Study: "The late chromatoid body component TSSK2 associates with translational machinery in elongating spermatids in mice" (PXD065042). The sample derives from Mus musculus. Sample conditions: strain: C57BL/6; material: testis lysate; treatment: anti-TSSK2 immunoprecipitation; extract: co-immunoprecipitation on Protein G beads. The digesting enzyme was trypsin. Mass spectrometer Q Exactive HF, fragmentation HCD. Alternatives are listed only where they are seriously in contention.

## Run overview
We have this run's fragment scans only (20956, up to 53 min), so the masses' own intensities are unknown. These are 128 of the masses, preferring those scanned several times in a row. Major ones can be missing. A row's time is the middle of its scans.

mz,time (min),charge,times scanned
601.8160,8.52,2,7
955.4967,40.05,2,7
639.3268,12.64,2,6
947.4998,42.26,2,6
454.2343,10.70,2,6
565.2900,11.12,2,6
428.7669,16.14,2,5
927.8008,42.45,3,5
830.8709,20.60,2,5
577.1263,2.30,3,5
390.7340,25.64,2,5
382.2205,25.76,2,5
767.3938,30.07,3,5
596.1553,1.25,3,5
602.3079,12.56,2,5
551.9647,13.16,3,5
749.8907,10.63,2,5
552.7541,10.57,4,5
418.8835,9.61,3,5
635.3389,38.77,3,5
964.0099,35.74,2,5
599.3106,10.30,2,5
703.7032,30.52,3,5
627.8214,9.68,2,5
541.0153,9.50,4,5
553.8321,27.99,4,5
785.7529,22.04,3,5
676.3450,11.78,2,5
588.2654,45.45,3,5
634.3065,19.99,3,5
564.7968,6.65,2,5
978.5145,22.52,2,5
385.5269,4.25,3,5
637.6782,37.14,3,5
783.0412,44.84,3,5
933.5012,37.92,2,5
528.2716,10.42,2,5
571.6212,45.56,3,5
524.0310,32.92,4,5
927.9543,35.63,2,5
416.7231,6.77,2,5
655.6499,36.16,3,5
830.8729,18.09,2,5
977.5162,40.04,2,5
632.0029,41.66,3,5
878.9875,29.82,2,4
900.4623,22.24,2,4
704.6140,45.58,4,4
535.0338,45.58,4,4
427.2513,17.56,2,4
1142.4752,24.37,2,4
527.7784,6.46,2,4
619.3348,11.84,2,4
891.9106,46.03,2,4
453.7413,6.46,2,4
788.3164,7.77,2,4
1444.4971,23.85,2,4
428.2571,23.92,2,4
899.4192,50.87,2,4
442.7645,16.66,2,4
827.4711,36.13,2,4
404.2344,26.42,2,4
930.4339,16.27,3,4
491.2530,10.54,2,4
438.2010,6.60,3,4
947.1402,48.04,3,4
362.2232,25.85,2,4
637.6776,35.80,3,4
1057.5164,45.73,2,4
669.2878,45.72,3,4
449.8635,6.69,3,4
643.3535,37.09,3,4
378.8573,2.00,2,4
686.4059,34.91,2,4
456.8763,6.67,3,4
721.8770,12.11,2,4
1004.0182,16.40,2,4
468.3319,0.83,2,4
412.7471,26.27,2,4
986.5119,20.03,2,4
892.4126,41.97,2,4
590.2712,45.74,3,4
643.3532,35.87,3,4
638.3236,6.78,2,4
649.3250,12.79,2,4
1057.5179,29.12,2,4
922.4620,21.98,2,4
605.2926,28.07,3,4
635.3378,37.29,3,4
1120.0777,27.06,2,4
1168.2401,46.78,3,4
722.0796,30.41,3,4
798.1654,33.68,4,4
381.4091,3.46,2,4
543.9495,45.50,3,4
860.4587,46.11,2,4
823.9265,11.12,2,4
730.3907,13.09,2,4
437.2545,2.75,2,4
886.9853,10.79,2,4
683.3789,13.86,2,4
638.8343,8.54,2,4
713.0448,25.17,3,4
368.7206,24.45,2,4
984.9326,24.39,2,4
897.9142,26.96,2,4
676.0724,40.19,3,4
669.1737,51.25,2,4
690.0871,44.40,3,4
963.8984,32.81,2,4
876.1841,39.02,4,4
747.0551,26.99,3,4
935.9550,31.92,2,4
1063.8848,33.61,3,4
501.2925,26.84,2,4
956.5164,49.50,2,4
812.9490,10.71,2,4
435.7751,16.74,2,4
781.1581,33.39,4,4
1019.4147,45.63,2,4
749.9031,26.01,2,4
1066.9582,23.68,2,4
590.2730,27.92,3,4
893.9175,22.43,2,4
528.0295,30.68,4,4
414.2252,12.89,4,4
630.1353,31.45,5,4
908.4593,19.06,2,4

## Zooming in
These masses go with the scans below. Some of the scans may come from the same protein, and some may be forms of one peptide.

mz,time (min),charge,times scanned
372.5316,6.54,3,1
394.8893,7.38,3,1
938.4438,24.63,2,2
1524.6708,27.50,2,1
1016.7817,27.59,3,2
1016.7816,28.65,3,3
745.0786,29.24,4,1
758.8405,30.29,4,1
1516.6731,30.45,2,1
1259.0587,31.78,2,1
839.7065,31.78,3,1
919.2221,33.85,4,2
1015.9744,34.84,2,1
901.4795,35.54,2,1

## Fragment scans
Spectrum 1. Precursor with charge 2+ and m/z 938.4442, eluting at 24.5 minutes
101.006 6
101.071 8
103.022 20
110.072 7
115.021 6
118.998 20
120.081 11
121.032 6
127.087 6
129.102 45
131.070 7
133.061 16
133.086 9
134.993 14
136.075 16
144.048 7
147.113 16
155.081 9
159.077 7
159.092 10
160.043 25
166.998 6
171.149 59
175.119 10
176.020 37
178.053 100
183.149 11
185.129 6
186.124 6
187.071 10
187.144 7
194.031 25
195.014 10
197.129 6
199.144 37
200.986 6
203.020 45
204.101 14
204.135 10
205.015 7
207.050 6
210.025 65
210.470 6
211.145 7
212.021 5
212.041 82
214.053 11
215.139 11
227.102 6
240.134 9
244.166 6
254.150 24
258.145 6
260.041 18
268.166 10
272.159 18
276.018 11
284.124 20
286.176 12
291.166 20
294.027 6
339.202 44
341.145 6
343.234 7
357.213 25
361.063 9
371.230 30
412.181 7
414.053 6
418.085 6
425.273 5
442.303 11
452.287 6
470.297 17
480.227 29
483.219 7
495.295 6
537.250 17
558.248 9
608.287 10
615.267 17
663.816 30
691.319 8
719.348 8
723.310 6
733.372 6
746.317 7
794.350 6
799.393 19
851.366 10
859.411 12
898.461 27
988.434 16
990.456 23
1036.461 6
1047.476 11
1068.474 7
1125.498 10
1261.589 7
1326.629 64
Assignment: GTIPGPPMGPGPAMGPEGAAN (prob. 0.85)
Annotation: b3-H2O = 254.150; b3 = 272.159; y7 = 615.267; y1 = 133.061; y2 = 204.101; y13 = 1125.498; y2-NH3 = 187.071; y6 = 558.248; y12 = 1068.474; b2 = 159.077; b14 = 1261.589; y8 = 746.317; b8-H2O = 733.372; a3 = 244.166

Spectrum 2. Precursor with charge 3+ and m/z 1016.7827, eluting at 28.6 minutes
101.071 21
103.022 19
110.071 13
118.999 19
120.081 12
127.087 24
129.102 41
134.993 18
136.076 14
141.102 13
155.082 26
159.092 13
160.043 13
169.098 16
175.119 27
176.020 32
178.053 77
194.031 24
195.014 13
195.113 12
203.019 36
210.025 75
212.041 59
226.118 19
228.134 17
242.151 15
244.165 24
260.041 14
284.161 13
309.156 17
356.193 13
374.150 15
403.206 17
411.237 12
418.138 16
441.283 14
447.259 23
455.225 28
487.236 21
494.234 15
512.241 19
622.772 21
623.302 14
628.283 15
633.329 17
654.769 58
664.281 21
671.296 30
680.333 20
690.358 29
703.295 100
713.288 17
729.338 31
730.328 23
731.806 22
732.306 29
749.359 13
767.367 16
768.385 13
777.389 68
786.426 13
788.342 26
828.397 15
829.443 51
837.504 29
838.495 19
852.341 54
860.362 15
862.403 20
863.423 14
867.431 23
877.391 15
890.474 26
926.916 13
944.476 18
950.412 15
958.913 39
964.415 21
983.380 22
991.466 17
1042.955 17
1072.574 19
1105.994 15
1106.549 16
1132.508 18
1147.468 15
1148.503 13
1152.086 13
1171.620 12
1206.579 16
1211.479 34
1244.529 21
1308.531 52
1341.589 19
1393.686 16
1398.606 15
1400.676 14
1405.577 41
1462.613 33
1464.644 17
Assignment: GAINMGDAFSPAPAGTQGPPPMMGMNM(ox)NNR (prob. 0.95)
Annotation: y12²⁺ = 703.295; y11²⁺ = 654.769; y7 = 852.341; y11 = 1308.531; y12 = 1405.577; y18²⁺ = 958.913; y10 = 1211.479; y13 = 1462.613; y12-CH4SO²⁺ = 671.296; y13²⁺ isotope = 732.306; int(PAGTQ) = 455.225; y1 = 175.119; y7-CH4SO = 788.342; b8 = 730.328; y13²⁺ = 731.806; y8 = 983.380; a2 = 101.071; y11-CH4SO²⁺ = 622.772; b5 = 487.236; y24-NH3²⁺ = 1244.529; y5 = 664.281; b10 = 964.415; int(PAG) = 226.118; y12-CH4SO = 1341.589; b12 = 1132.508; b8-NH3 = 713.288; y20²⁺ = 1042.955; y3 = 403.206; int(NMGD) = 418.138; y13-CH4SO = 1398.606; b9-NH3 = 860.362; b3 = 242.151; b9 = 877.391; y18-NH3²⁺ = 950.412; y18-CH4SO²⁺ = 926.916; b4 = 356.193; F immonium = 120.081

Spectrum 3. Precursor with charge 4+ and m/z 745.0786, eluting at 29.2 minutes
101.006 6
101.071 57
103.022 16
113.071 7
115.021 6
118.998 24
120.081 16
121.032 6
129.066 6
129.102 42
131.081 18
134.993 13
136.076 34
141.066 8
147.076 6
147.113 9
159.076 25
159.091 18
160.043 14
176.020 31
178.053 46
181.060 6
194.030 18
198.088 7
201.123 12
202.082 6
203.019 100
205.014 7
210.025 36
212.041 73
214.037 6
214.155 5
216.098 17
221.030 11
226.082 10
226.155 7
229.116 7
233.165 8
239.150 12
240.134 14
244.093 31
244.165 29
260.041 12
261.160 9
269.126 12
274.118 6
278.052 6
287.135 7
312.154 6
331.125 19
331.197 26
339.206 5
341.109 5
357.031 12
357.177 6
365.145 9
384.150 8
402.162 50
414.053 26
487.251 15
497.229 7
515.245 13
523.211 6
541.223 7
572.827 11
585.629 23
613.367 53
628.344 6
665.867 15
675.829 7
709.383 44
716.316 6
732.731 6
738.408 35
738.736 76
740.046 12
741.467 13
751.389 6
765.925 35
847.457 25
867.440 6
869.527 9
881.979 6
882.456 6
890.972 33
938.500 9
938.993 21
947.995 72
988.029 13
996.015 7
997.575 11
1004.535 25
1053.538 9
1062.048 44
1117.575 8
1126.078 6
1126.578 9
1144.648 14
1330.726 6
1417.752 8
Assignment: no peptide assigned

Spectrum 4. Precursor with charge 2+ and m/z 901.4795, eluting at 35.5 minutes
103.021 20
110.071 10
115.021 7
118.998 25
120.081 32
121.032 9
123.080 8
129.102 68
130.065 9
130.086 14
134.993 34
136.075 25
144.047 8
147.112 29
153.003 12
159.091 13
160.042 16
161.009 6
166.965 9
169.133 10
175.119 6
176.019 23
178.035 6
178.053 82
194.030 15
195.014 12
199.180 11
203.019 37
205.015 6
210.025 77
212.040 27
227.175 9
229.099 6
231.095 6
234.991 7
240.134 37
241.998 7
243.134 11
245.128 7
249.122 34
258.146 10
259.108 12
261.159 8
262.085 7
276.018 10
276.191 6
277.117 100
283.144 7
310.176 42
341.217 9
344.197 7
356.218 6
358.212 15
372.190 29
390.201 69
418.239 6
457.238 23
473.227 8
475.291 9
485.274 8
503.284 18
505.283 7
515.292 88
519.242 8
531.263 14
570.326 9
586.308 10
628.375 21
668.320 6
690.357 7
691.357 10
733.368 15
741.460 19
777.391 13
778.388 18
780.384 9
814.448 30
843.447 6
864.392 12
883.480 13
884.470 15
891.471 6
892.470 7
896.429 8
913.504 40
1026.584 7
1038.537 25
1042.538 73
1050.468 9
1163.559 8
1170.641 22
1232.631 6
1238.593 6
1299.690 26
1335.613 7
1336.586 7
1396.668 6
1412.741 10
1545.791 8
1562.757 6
Assignment: EFLIEKPMPFLFYK (prob. 0.90)
Annotation: b2 = 277.117; y8 = 1042.538; b3 = 390.201; y1-H2O = 129.102; y2 = 310.176; a2 = 249.122; F immonium = 120.081; y6 = 814.448; y1 = 147.112; b3-H2O = 372.190; Y immonium = 136.075; y3 = 457.238; y9 = 1170.641; b4 = 503.284; int(PFL) = 358.212; int(PMPFLF) = 733.368; y1-NH3 = 130.086; b2-H2O = 259.108; y4 = 570.326; a4 = 475.291; b4-H2O = 485.274; parent-H2O²⁺ = 892.470; b10 = 1232.631; int(LIE) = 356.218

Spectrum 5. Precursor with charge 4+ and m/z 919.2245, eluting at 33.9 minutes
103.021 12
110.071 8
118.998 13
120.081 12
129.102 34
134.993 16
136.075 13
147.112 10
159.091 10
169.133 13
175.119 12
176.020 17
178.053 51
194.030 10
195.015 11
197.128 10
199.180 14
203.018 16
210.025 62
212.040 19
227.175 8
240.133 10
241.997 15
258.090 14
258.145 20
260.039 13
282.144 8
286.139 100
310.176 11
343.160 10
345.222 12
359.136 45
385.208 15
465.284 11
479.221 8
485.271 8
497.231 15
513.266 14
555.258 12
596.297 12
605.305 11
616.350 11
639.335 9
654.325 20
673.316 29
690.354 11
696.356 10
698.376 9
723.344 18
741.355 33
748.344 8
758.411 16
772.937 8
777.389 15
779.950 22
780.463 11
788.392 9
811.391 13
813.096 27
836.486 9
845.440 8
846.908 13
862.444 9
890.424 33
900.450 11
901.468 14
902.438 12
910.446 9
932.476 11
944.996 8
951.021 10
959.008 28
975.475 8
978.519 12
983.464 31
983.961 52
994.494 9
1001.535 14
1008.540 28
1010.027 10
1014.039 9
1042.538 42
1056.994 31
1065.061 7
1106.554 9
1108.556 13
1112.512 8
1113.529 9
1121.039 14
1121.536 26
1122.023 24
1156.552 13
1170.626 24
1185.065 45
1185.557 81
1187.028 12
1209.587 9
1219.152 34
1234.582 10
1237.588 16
Against scan 4, this peptide measures about 1871.92 Da heavier. Recurring here: that scan's y1, y2, y8 and y9.
Assignment: C(cam)PTPVVSPPSTNPPSEPKEFLIEKPMPFLFYK (prob. 0.90)
Annotation: int(PST) = 286.139; b3 = 359.136; y8 = 1042.538; y20²⁺ = 1219.152; y1-H2O = 129.102; b7 = 741.355; y20³⁺ = 813.096; y9 = 1170.626; b6 = 654.325; b7-H2O = 723.344; b12 = 1237.588; int(PPSTN) = 497.231; b2 = 258.090; y8-NH3²⁺ = 513.266; y14²⁺ = 901.468; Y immonium = 136.075; b5 = 555.258; F immonium = 120.081; y25³⁺ = 978.519; y2 = 310.176; y1 = 147.112; a12 = 1209.587; y16²⁺ = 1014.039; b25³⁺ = 910.446; y11-NH3²⁺ = 698.376; int(SPP) = 282.144

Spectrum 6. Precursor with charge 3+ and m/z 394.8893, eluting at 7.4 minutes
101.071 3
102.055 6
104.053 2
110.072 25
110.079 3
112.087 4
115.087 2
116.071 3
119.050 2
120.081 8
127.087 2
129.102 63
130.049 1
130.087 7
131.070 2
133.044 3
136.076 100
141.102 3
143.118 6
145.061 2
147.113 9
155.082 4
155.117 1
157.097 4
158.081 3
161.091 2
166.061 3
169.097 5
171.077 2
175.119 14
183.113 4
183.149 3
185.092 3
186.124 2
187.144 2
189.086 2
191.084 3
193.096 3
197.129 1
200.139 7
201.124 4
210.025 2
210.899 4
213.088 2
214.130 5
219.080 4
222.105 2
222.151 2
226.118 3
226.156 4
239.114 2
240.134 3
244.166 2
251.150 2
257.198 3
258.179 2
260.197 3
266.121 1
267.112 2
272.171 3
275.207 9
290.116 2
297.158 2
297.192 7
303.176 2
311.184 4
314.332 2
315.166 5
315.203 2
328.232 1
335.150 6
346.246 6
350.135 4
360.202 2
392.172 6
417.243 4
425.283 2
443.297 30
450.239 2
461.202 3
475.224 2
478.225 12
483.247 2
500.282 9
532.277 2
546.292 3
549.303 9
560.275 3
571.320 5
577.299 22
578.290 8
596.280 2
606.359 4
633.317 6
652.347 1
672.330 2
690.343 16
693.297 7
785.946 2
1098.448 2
Assignment: KGEYVYPAKK (prob. 0.99)
Annotation: Y immonium = 136.076; y1-H2O = 129.102; y4 = 443.297; b5 = 577.299; b4 = 478.225; y1 = 147.113; y2 = 275.207; a5 = 549.303; y1-NH3 = 130.087; int(PAK) = 297.192; E immonium = 102.055; y3 = 346.246; b2-NH3 = 169.097; b3 = 315.166; y5 = 606.359; int(GEY) = 350.135; b5-NH3 = 560.275; b4-NH3 = 461.202; y2-H2O = 257.198; b3-H2O = 297.158; b2 = 186.124; y4²⁺ = 222.151; y2-NH3 = 258.179; y3-H2O = 328.232

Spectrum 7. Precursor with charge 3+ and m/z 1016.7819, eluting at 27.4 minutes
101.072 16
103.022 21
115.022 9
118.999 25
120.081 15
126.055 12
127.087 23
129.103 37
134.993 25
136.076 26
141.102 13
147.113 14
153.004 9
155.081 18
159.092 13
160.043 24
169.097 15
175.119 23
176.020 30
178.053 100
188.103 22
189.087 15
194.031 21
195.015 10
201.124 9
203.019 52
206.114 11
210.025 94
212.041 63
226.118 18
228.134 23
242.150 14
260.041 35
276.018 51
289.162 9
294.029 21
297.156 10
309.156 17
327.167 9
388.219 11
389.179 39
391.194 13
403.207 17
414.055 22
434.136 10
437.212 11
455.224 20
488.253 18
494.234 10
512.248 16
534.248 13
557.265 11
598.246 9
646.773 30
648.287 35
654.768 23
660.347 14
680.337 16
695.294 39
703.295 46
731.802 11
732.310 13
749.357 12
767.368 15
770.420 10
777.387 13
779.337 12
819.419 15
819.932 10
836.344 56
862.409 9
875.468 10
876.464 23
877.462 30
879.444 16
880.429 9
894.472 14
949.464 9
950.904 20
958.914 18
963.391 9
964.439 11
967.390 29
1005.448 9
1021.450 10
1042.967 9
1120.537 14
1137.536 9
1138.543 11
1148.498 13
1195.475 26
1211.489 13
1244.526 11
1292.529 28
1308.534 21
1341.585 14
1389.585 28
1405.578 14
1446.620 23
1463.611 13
The same precursor as scan 2. A modification may sit on another residue here, which would move the fragments between the two sites. Recurring here: that scan's b3, y1 and y3.
Assignment: GAINM(ox)GDAFSPAPAGTQGPPPMMGMNMNNR (prob. 0.85); or GAINMGDAFSPAPAGTQGPPPM(ox)MGMNMNNR (prob. 0.05)
Annotation for the leading candidate: y7 = 836.344; y12²⁺ = 695.294; y5 = 648.287; y11²⁺ = 646.773; y8 = 967.390; y11 = 1292.529; y12 = 1389.585; y10 = 1195.475; y1 = 175.119; y13 = 1446.620; int(PAGTQ) = 455.224; y18²⁺ = 950.904; int(PAG) = 226.118; y3 = 403.207; a2 = 101.072; int(PAGTQG) = 512.248; F immonium = 120.081; b3 = 242.150; y4 = 534.248; b12 = 1148.498; y6 = 779.337; int(APAG) = 297.156; int(NM(ox)GD) = 434.136; int(PAGT) = 327.167; b10-NH3 = 963.391; y2 = 289.162; y10²⁺ = 598.246

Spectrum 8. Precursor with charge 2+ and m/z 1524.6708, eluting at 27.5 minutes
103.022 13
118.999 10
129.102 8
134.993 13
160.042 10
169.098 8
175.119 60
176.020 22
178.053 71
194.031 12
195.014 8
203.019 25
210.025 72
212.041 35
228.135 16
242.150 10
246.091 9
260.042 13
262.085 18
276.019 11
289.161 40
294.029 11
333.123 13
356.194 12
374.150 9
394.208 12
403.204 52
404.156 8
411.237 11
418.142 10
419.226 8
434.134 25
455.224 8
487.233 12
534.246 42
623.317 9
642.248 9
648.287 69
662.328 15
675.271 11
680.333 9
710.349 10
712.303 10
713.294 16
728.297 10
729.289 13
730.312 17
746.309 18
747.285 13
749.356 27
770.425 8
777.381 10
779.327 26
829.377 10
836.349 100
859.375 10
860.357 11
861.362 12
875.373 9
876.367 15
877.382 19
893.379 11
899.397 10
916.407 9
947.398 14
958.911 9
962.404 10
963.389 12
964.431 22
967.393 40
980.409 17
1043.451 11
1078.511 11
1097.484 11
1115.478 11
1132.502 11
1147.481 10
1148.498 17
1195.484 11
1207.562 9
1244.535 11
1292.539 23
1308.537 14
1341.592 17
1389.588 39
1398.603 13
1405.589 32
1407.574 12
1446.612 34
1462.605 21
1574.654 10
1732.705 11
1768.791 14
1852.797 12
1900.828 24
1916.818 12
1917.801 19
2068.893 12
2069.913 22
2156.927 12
Same neutral mass as scan 2, in a different charge state. A modification may sit on another residue here, which would move the fragments between the two sites. Shared peaks include scan 2's b3, b4, y1 and y3.
Assignment: GAINM(ox)GDAFSPAPAGTQGPPPMMGMNMNNR (prob. 0.99)
Annotation: y7 = 836.349; y5 = 648.287; y1 = 175.119; y3 = 403.204; y4 = 534.246; y8 = 967.393; y2 = 289.161; y12 = 1389.588; y13 = 1446.612; y6 = 779.327; int(NM(ox)GD) = 434.134; y18 = 1900.828; y11 = 1292.539; y20 isotope = 2069.913; int(NM(ox)) = 262.085; b8 = 746.309; b12 = 1148.498; b10 = 980.409; int(IN) = 228.135; b9-NH3 = 876.367; b8-NH3 = 729.289; int(PAPAG) = 394.208; y20 = 2068.893; b4 = 356.194; b10-NH3 = 963.389; b7 = 675.271; y10 = 1195.484; b9 = 893.379; y14 = 1574.654; b10-H2O = 962.404; b8-H2O = 728.297; b3 = 242.150; int(MN) = 246.091; b9-H2O = 875.373; int(PAGTQ) = 455.224; int(PA) = 169.098

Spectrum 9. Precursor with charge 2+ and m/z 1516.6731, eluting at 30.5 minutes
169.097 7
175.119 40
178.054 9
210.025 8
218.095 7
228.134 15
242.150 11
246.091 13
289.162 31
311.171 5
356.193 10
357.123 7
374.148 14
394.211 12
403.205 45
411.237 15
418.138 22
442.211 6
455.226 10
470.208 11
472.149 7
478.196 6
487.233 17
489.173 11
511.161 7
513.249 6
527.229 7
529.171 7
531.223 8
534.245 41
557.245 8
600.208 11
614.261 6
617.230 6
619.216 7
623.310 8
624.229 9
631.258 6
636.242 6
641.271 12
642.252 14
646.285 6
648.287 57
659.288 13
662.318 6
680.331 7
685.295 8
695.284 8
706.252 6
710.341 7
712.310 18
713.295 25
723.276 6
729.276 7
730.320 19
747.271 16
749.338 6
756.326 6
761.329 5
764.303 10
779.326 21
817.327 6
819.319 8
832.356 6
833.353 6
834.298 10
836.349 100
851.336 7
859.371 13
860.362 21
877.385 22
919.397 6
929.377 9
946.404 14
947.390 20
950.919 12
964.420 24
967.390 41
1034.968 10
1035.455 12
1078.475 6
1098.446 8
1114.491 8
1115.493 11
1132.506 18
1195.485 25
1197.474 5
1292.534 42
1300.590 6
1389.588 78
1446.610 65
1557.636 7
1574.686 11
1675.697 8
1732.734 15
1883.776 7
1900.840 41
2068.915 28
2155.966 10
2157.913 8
Against scan 7, the neutral mass is about 15.99 Da lighter. Shared peaks include scan 7's y6, y7, y8, y10, y11, y12, y13 and y18²⁺. Shifted by that mass: scan 7's b12 to 1132.506.
Assignment: GAINMGDAFSPAPAGTQGPPPMMGMNMNNR (prob. 0.99)
Annotation: y7 = 836.349; y12 = 1389.588; y13 = 1446.610; y5 = 648.287; y3 = 403.205; y11 = 1292.534; y8 = 967.390; y4 = 534.245; y18 = 1900.840; y1 = 175.119; y2 = 289.162; y20 = 2068.915; b8-NH3 = 713.295; y10 = 1195.485; b10 = 964.420; b9 = 877.385; int(NMGD) = 418.138; b9-NH3 = 860.362; y6 = 779.326; b10-NH3 = 947.390; b8 = 730.320; b12 = 1132.506; b8-H2O = 712.310; b5 = 487.233; int(IN) = 228.134; y16 = 1732.734; b7-NH3 = 642.252; b10-H2O = 946.404; b9-H2O = 859.371; b7 = 659.288; int(NM) = 246.091; int(PAPAG) = 394.211; y18²⁺ = 950.919; b7-H2O = 641.271; b3 = 242.150; b5-NH3 = 470.208; b12-NH3 = 1115.493; y21 = 2155.966; b4 = 356.193; int(PAGTQ) = 455.226; y20²⁺ = 1034.968; b12-H2O = 1114.491; y7-NH3 = 819.319; y14-NH3 = 1557.636; int(PA) = 169.097; b6-NH3 = 527.229; int(NM-CO) = 218.095; b14 = 1300.590; y21²⁺ = 1078.475; y5-NH3 = 631.258

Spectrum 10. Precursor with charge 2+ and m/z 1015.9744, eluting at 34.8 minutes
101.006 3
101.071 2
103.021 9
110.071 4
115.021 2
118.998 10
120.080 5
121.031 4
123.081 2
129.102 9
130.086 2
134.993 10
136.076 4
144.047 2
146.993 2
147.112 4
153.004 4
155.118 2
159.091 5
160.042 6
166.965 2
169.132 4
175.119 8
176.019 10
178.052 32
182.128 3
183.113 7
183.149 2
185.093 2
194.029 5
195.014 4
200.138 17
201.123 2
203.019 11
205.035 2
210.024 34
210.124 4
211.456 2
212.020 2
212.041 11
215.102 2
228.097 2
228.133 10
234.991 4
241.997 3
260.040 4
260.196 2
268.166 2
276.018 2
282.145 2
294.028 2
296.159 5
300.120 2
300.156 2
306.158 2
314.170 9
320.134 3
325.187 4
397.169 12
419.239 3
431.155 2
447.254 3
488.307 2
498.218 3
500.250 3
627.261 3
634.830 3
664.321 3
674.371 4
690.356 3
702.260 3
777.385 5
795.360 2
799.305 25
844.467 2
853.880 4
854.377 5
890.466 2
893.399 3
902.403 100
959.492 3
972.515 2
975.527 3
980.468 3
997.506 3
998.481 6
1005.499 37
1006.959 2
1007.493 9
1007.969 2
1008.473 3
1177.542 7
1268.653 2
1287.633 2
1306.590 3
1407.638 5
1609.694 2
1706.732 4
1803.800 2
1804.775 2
Assignment: QVPPSDTEGDPLMNMLMR (prob. 0.99)
Annotation: y16²⁺ = 902.403; y8 = 1005.499; a2 = 200.138; int(PPSD) = 397.169; b2 = 228.133; y1 = 175.119; y10 = 1177.542; b8 = 854.377; y12 = 1407.638; y15²⁺ = 853.880; b2-H2O = 210.124; y15 = 1706.732; b3 = 325.187; int(PPSDTE) = 627.261; y11 = 1306.590; b9-H2O = 893.399; y5 = 664.321; int(PPSDT) = 498.218; y3 = 419.239; int(PPS) = 282.145; y2 = 306.158; parent-H2O²⁺ = 1006.959; a1 = 101.071; int(PSD) = 300.120; y6 = 795.360; y16 = 1803.800; y14 = 1609.694

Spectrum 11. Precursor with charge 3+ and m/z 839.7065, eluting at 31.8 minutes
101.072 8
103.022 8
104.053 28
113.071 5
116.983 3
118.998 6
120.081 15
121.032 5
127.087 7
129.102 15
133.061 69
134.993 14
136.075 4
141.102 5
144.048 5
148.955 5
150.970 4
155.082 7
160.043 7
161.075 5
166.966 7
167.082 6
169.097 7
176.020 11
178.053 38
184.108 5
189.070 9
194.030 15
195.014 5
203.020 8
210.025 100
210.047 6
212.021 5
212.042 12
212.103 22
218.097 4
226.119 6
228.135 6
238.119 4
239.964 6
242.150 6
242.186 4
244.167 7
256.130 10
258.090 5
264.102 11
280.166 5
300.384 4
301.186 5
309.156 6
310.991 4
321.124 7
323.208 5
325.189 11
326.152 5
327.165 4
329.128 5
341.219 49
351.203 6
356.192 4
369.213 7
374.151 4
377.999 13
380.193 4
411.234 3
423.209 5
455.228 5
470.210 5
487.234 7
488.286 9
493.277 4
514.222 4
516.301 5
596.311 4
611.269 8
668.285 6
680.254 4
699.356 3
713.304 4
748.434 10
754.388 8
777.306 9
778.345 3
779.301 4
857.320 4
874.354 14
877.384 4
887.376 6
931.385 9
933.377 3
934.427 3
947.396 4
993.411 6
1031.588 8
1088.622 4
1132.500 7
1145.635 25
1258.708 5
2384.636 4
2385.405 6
Against scan 9, the neutral mass is about 515.23 Da lighter. Recurring here: that scan's b3, b4, b5, b9 and b12. Moved by the same mass: scan 9's y7 to 321.124 (y3 here), y10 to 680.254 (y6 here), y11 to 777.306 (y7 here), y12 to 874.354 (y8 here), y13 to 931.385 (y9 here).
Assignment: GAINMGDAFSPAPAGTQGPPPMMGMN (prob. 0.90)
Annotation: y1 = 133.061; M immonium = 104.053; F immonium = 120.081; y8 = 874.354; y2 = 264.102; int(SPA) = 256.130; y9 = 931.385; y7 = 777.306; int(PPPMMG) = 611.269; a2 = 101.072; y3 = 321.124; b5 = 487.234; b12 = 1132.500; int(PAG) = 226.119; b3 = 242.150; int(PPPM) = 423.209; int(PPM) = 326.152; int(PAGTQ) = 455.228; b5-NH3 = 470.210; b4 = 356.192; int(PAGT) = 327.165; y8-NH3 = 857.320; b10-NH3 = 947.396; int(QGPP) = 380.193; b9 = 877.384; b8-NH3 = 713.304; int(SPA-H2O) = 238.119; y6 = 680.254

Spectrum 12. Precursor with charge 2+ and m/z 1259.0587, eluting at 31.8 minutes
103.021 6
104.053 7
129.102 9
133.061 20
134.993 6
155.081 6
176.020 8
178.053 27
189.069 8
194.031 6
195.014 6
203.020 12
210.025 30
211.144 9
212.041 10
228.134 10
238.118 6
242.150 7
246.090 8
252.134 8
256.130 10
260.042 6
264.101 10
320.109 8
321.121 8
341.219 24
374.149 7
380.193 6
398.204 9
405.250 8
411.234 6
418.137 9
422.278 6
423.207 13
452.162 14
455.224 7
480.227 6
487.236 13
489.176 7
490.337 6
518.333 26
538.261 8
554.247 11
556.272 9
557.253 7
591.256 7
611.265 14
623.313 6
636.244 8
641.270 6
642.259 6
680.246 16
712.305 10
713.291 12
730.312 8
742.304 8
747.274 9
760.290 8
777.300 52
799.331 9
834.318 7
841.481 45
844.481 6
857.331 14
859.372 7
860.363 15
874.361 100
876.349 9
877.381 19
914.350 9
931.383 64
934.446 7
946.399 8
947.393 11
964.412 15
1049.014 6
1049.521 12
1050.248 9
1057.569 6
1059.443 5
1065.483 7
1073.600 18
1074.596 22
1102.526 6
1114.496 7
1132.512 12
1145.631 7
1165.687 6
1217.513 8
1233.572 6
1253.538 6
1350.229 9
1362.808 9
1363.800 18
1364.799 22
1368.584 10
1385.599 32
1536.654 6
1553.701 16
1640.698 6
Same neutral mass as scan 11, at another charge and at about the same time. Shared peaks include scan 11's b12, y1, y2, y3, y6, y7, y8 and y9.
Assignment: GAINMGDAFSPAPAGTQGPPPMMGMN (prob. 0.99)
Annotation: y8 = 874.361; y9 = 931.383; y7 = 777.300; y14 = 1385.599; y1 = 133.061; b9 = 877.381; y6 = 680.246; y16 = 1553.701; b9-NH3 = 860.363; b10 = 964.412; y4 = 452.162; int(PPPMMG) = 611.265; y8-NH3 = 857.331; b5 = 487.236; int(PPPM) = 423.207; b8-NH3 = 713.291; b12 = 1132.512; b10-NH3 = 947.393; int(PPPMM) = 554.247; y14-NH3 = 1368.584; b8-H2O = 712.305; int(IN) = 228.134; y2 = 264.101; int(SPA) = 256.130; int(NMGD) = 418.137; y9-NH3 = 914.350; b10-H2O = 946.399; int(GPP) = 252.134; b8 = 730.312; y7-NH3 = 760.290; int(MG) = 189.069; y3 = 321.121; int(MMG) = 320.109; y2-H2O = 246.090; y12 = 1217.513; b3 = 242.150; M immonium = 104.053; b12-H2O = 1114.496; int(PAGTQ) = 455.224; b9-H2O = 859.372; y17 = 1640.698; b7-H2O = 641.270; int(GP) = 155.081; b7-NH3 = 642.259; int(SPA-H2O) = 238.118; int(QGPP) = 380.193; y16-NH3 = 1536.654; y10 = 1059.443

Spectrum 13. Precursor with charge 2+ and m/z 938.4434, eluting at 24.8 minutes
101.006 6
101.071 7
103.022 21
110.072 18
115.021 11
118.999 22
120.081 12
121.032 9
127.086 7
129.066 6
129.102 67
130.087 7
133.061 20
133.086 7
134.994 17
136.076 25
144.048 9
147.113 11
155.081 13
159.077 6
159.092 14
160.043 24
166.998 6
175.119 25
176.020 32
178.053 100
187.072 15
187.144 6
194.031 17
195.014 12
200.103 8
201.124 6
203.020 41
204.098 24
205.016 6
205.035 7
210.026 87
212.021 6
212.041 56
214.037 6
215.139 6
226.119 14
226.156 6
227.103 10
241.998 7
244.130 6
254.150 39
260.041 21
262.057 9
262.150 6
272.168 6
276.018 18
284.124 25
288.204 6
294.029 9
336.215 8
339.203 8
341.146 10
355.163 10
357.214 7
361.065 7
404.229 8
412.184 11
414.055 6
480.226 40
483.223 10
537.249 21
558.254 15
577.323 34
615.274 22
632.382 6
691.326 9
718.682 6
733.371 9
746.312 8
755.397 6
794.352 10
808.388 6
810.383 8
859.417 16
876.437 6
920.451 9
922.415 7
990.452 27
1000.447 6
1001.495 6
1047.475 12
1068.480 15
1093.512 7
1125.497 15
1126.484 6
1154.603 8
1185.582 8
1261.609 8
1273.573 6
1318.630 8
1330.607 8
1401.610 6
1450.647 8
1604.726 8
Same precursor as scan 1 and at about the same time. The peaks in common include scan 1's b14, y1, y2, y6, y7, y8, y12 and y13.
Assignment: GTIPGPPMGPGPAMGPEGAAN (prob. 0.99)
Annotation: b3-H2O = 254.150; y2 = 204.098; y7 = 615.274; y1 = 133.061; y13 = 1125.497; y2-NH3 = 187.072; y12 = 1068.480; y6 = 558.254; b8-H2O = 733.371; y16 = 1450.647; y18 = 1604.726; b15 = 1318.630; y8 = 746.312; b14 = 1261.609; b2 = 159.077

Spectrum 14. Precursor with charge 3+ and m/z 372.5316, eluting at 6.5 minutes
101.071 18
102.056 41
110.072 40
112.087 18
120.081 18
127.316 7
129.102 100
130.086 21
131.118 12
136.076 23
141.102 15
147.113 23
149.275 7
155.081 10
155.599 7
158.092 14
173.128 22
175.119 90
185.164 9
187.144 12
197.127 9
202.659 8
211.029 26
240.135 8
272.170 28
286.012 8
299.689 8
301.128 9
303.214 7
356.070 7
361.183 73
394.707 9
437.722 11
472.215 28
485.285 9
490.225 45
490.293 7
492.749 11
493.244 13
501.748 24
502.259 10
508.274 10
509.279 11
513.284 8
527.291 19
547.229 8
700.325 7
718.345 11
Assignment: LQREVEGER (prob. 0.99)
Annotation: y1 = 175.119; y3 = 361.183; y4 = 490.225; E immonium = 102.056; y4-H2O = 472.215; y8²⁺ = 501.748; b4 = 527.291; R-NH3 immonium = 112.087; Q immonium = 101.071; y1-NH3 = 158.092; b4-H2O = 509.279; y8-H2O²⁺ = 492.749; y7²⁺ = 437.722; y6-H2O = 700.325

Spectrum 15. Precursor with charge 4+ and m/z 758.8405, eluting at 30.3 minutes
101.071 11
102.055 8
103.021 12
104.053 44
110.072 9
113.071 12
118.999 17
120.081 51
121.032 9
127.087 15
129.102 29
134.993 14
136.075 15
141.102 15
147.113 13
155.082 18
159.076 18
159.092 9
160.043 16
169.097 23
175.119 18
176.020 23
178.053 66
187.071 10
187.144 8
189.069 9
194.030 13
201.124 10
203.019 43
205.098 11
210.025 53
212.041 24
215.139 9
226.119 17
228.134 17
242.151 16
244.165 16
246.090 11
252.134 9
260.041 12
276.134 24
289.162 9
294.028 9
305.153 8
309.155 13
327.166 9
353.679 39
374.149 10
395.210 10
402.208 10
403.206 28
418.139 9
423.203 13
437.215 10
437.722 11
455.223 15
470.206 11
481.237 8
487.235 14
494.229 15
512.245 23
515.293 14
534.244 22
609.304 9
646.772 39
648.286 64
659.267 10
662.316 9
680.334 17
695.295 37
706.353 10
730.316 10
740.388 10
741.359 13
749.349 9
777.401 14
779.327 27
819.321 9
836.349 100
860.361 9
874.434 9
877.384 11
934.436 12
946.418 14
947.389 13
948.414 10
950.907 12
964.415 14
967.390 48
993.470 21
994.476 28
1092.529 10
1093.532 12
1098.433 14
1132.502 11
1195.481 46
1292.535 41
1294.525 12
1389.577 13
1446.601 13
Same neutral mass as scan 9, at another charge and at about the same time. The peaks in common include that scan's y6, y7, y8, y10, y11, y12, y13 and y18²⁺.
Assignment: GAINMGDAFSPAPAGTQGPPPMMGMNMNNR (prob. 0.99)
Annotation: y7 = 836.349; y5 = 648.286; F immonium = 120.081; y8 = 967.390; y10 = 1195.481; M immonium = 104.053; y11 = 1292.535; y11²⁺ = 646.772; y12²⁺ = 695.295; y3 = 403.206; y6 = 779.327; int(PA) = 169.097; int(PAGTQG) = 512.245; y4 = 534.244; int(GP) = 155.082; y1 = 175.119; int(GT) = 159.076; int(IN) = 228.134; int(PAG) = 226.119; b3 = 242.151; int(GP-CO) = 127.087; int(PA-CO) = 141.102; int(PAGTQ) = 455.223; b10-H2O = 946.418; b10 = 964.415; y9 = 1098.433; b5 = 487.235; y13 = 1446.601; b10-NH3 = 947.389; y12 = 1389.577; int(PPPM) = 423.203; y18²⁺ = 950.907; b5-NH3 = 470.206; int(NM) = 246.090; b12 = 1132.502; a2 = 101.071; b9 = 877.384; int(DA) = 187.071; b8 = 730.316; b9-NH3 = 860.361; int(GPP) = 252.134; int(NMGD) = 418.139; int(MG) = 189.069; y7-NH3 = 819.321; int(PAGT) = 327.166; y2 = 289.162

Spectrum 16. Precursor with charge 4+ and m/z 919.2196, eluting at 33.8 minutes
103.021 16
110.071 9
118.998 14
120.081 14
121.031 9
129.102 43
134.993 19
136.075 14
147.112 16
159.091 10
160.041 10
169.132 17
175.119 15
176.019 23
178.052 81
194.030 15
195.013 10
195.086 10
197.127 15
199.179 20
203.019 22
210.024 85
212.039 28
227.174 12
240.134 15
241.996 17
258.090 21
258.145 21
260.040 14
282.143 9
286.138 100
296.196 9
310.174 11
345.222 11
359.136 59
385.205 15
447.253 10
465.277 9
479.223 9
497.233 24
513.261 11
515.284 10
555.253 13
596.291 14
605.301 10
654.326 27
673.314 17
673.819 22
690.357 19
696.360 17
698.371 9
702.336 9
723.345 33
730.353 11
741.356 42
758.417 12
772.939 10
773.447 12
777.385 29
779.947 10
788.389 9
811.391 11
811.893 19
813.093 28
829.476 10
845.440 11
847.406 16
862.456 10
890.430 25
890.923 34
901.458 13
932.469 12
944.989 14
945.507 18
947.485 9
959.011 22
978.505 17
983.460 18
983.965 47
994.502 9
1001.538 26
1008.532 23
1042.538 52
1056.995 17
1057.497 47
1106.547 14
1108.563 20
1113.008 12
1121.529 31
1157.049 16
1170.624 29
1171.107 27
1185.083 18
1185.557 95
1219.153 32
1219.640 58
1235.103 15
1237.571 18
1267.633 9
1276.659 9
The same precursor as scan 5 and at about the same time. Recurring here: that scan's b12, y1, y2, y8, y9, y20²⁺, y20³⁺ and y25³⁺.
Assignment: C(cam)PTPVVSPPSTNPPSEPKEFLIEKPMPFLFYK (prob. 0.90)
Annotation: int(PST) = 286.138; b3 = 359.136; y8 = 1042.538; y1-H2O = 129.102; b7 = 741.356; b7-H2O = 723.345; y20²⁺ = 1219.153; y9 = 1170.624; y20³⁺ = 813.093; b6 = 654.326; int(PPSTN) = 497.233; b2 = 258.090; b12 = 1237.571; y25³⁺ = 978.505; y1 = 147.112; F immonium = 120.081; Y immonium = 136.075; b5 = 555.253; y8-NH3²⁺ = 513.261; y2 = 310.174; int(SPP) = 282.143; int(PVV) = 296.196; y11-NH3²⁺ = 698.371; y21-NH3²⁺ = 1267.633

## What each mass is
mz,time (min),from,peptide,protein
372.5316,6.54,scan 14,LQREVEGER,Tpm3 (or a close relative)
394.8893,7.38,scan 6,KGEYVYPAKK,Mov10
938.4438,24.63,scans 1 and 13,GTIPGPPMGPGPAMGPEGAAN,Pspc1
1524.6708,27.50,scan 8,GAINM(ox)GDAFSPAPAGTQGPPPMMGMNMNNR,Pspc1
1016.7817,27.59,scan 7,GAINM(ox)GDAFSPAPAGTQGPPPMMGMNMNNR (site uncertain),Pspc1
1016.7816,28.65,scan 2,GAINMGDAFSPAPAGTQGPPPMMGMNM(ox)NNR,Pspc1
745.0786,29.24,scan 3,unlabelled,-
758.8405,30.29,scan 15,GAINMGDAFSPAPAGTQGPPPMMGMNMNNR,Pspc1
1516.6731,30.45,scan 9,GAINMGDAFSPAPAGTQGPPPMMGMNMNNR,Pspc1
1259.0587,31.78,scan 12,GAINMGDAFSPAPAGTQGPPPMMGMN,Pspc1
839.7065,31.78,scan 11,GAINMGDAFSPAPAGTQGPPPMMGMN,Pspc1
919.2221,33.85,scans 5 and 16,C(cam)PTPVVSPPSTNPPSEPKEFLIEKPMPFLFYK,Ly6k
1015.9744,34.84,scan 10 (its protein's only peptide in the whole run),QVPPSDTEGDPLMNMLMR,Nav2 (rests on one peptide)
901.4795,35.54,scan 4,EFLIEKPMPFLFYK,Ly6k

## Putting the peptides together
- Scans 1, 2, 7, 8, 9, 11, 12, 13 and 15: 3 peptides of Paraspeckle component 1 (Pspc1, Q8R326). These scans cover residues 400-450 of its 523 residues.
- Scans 4, 5 and 16: 2 peptides of Lymphocyte antigen 6K (Ly6k, Q9CWP4). These scans cover residues 69-100 of its 154 residues.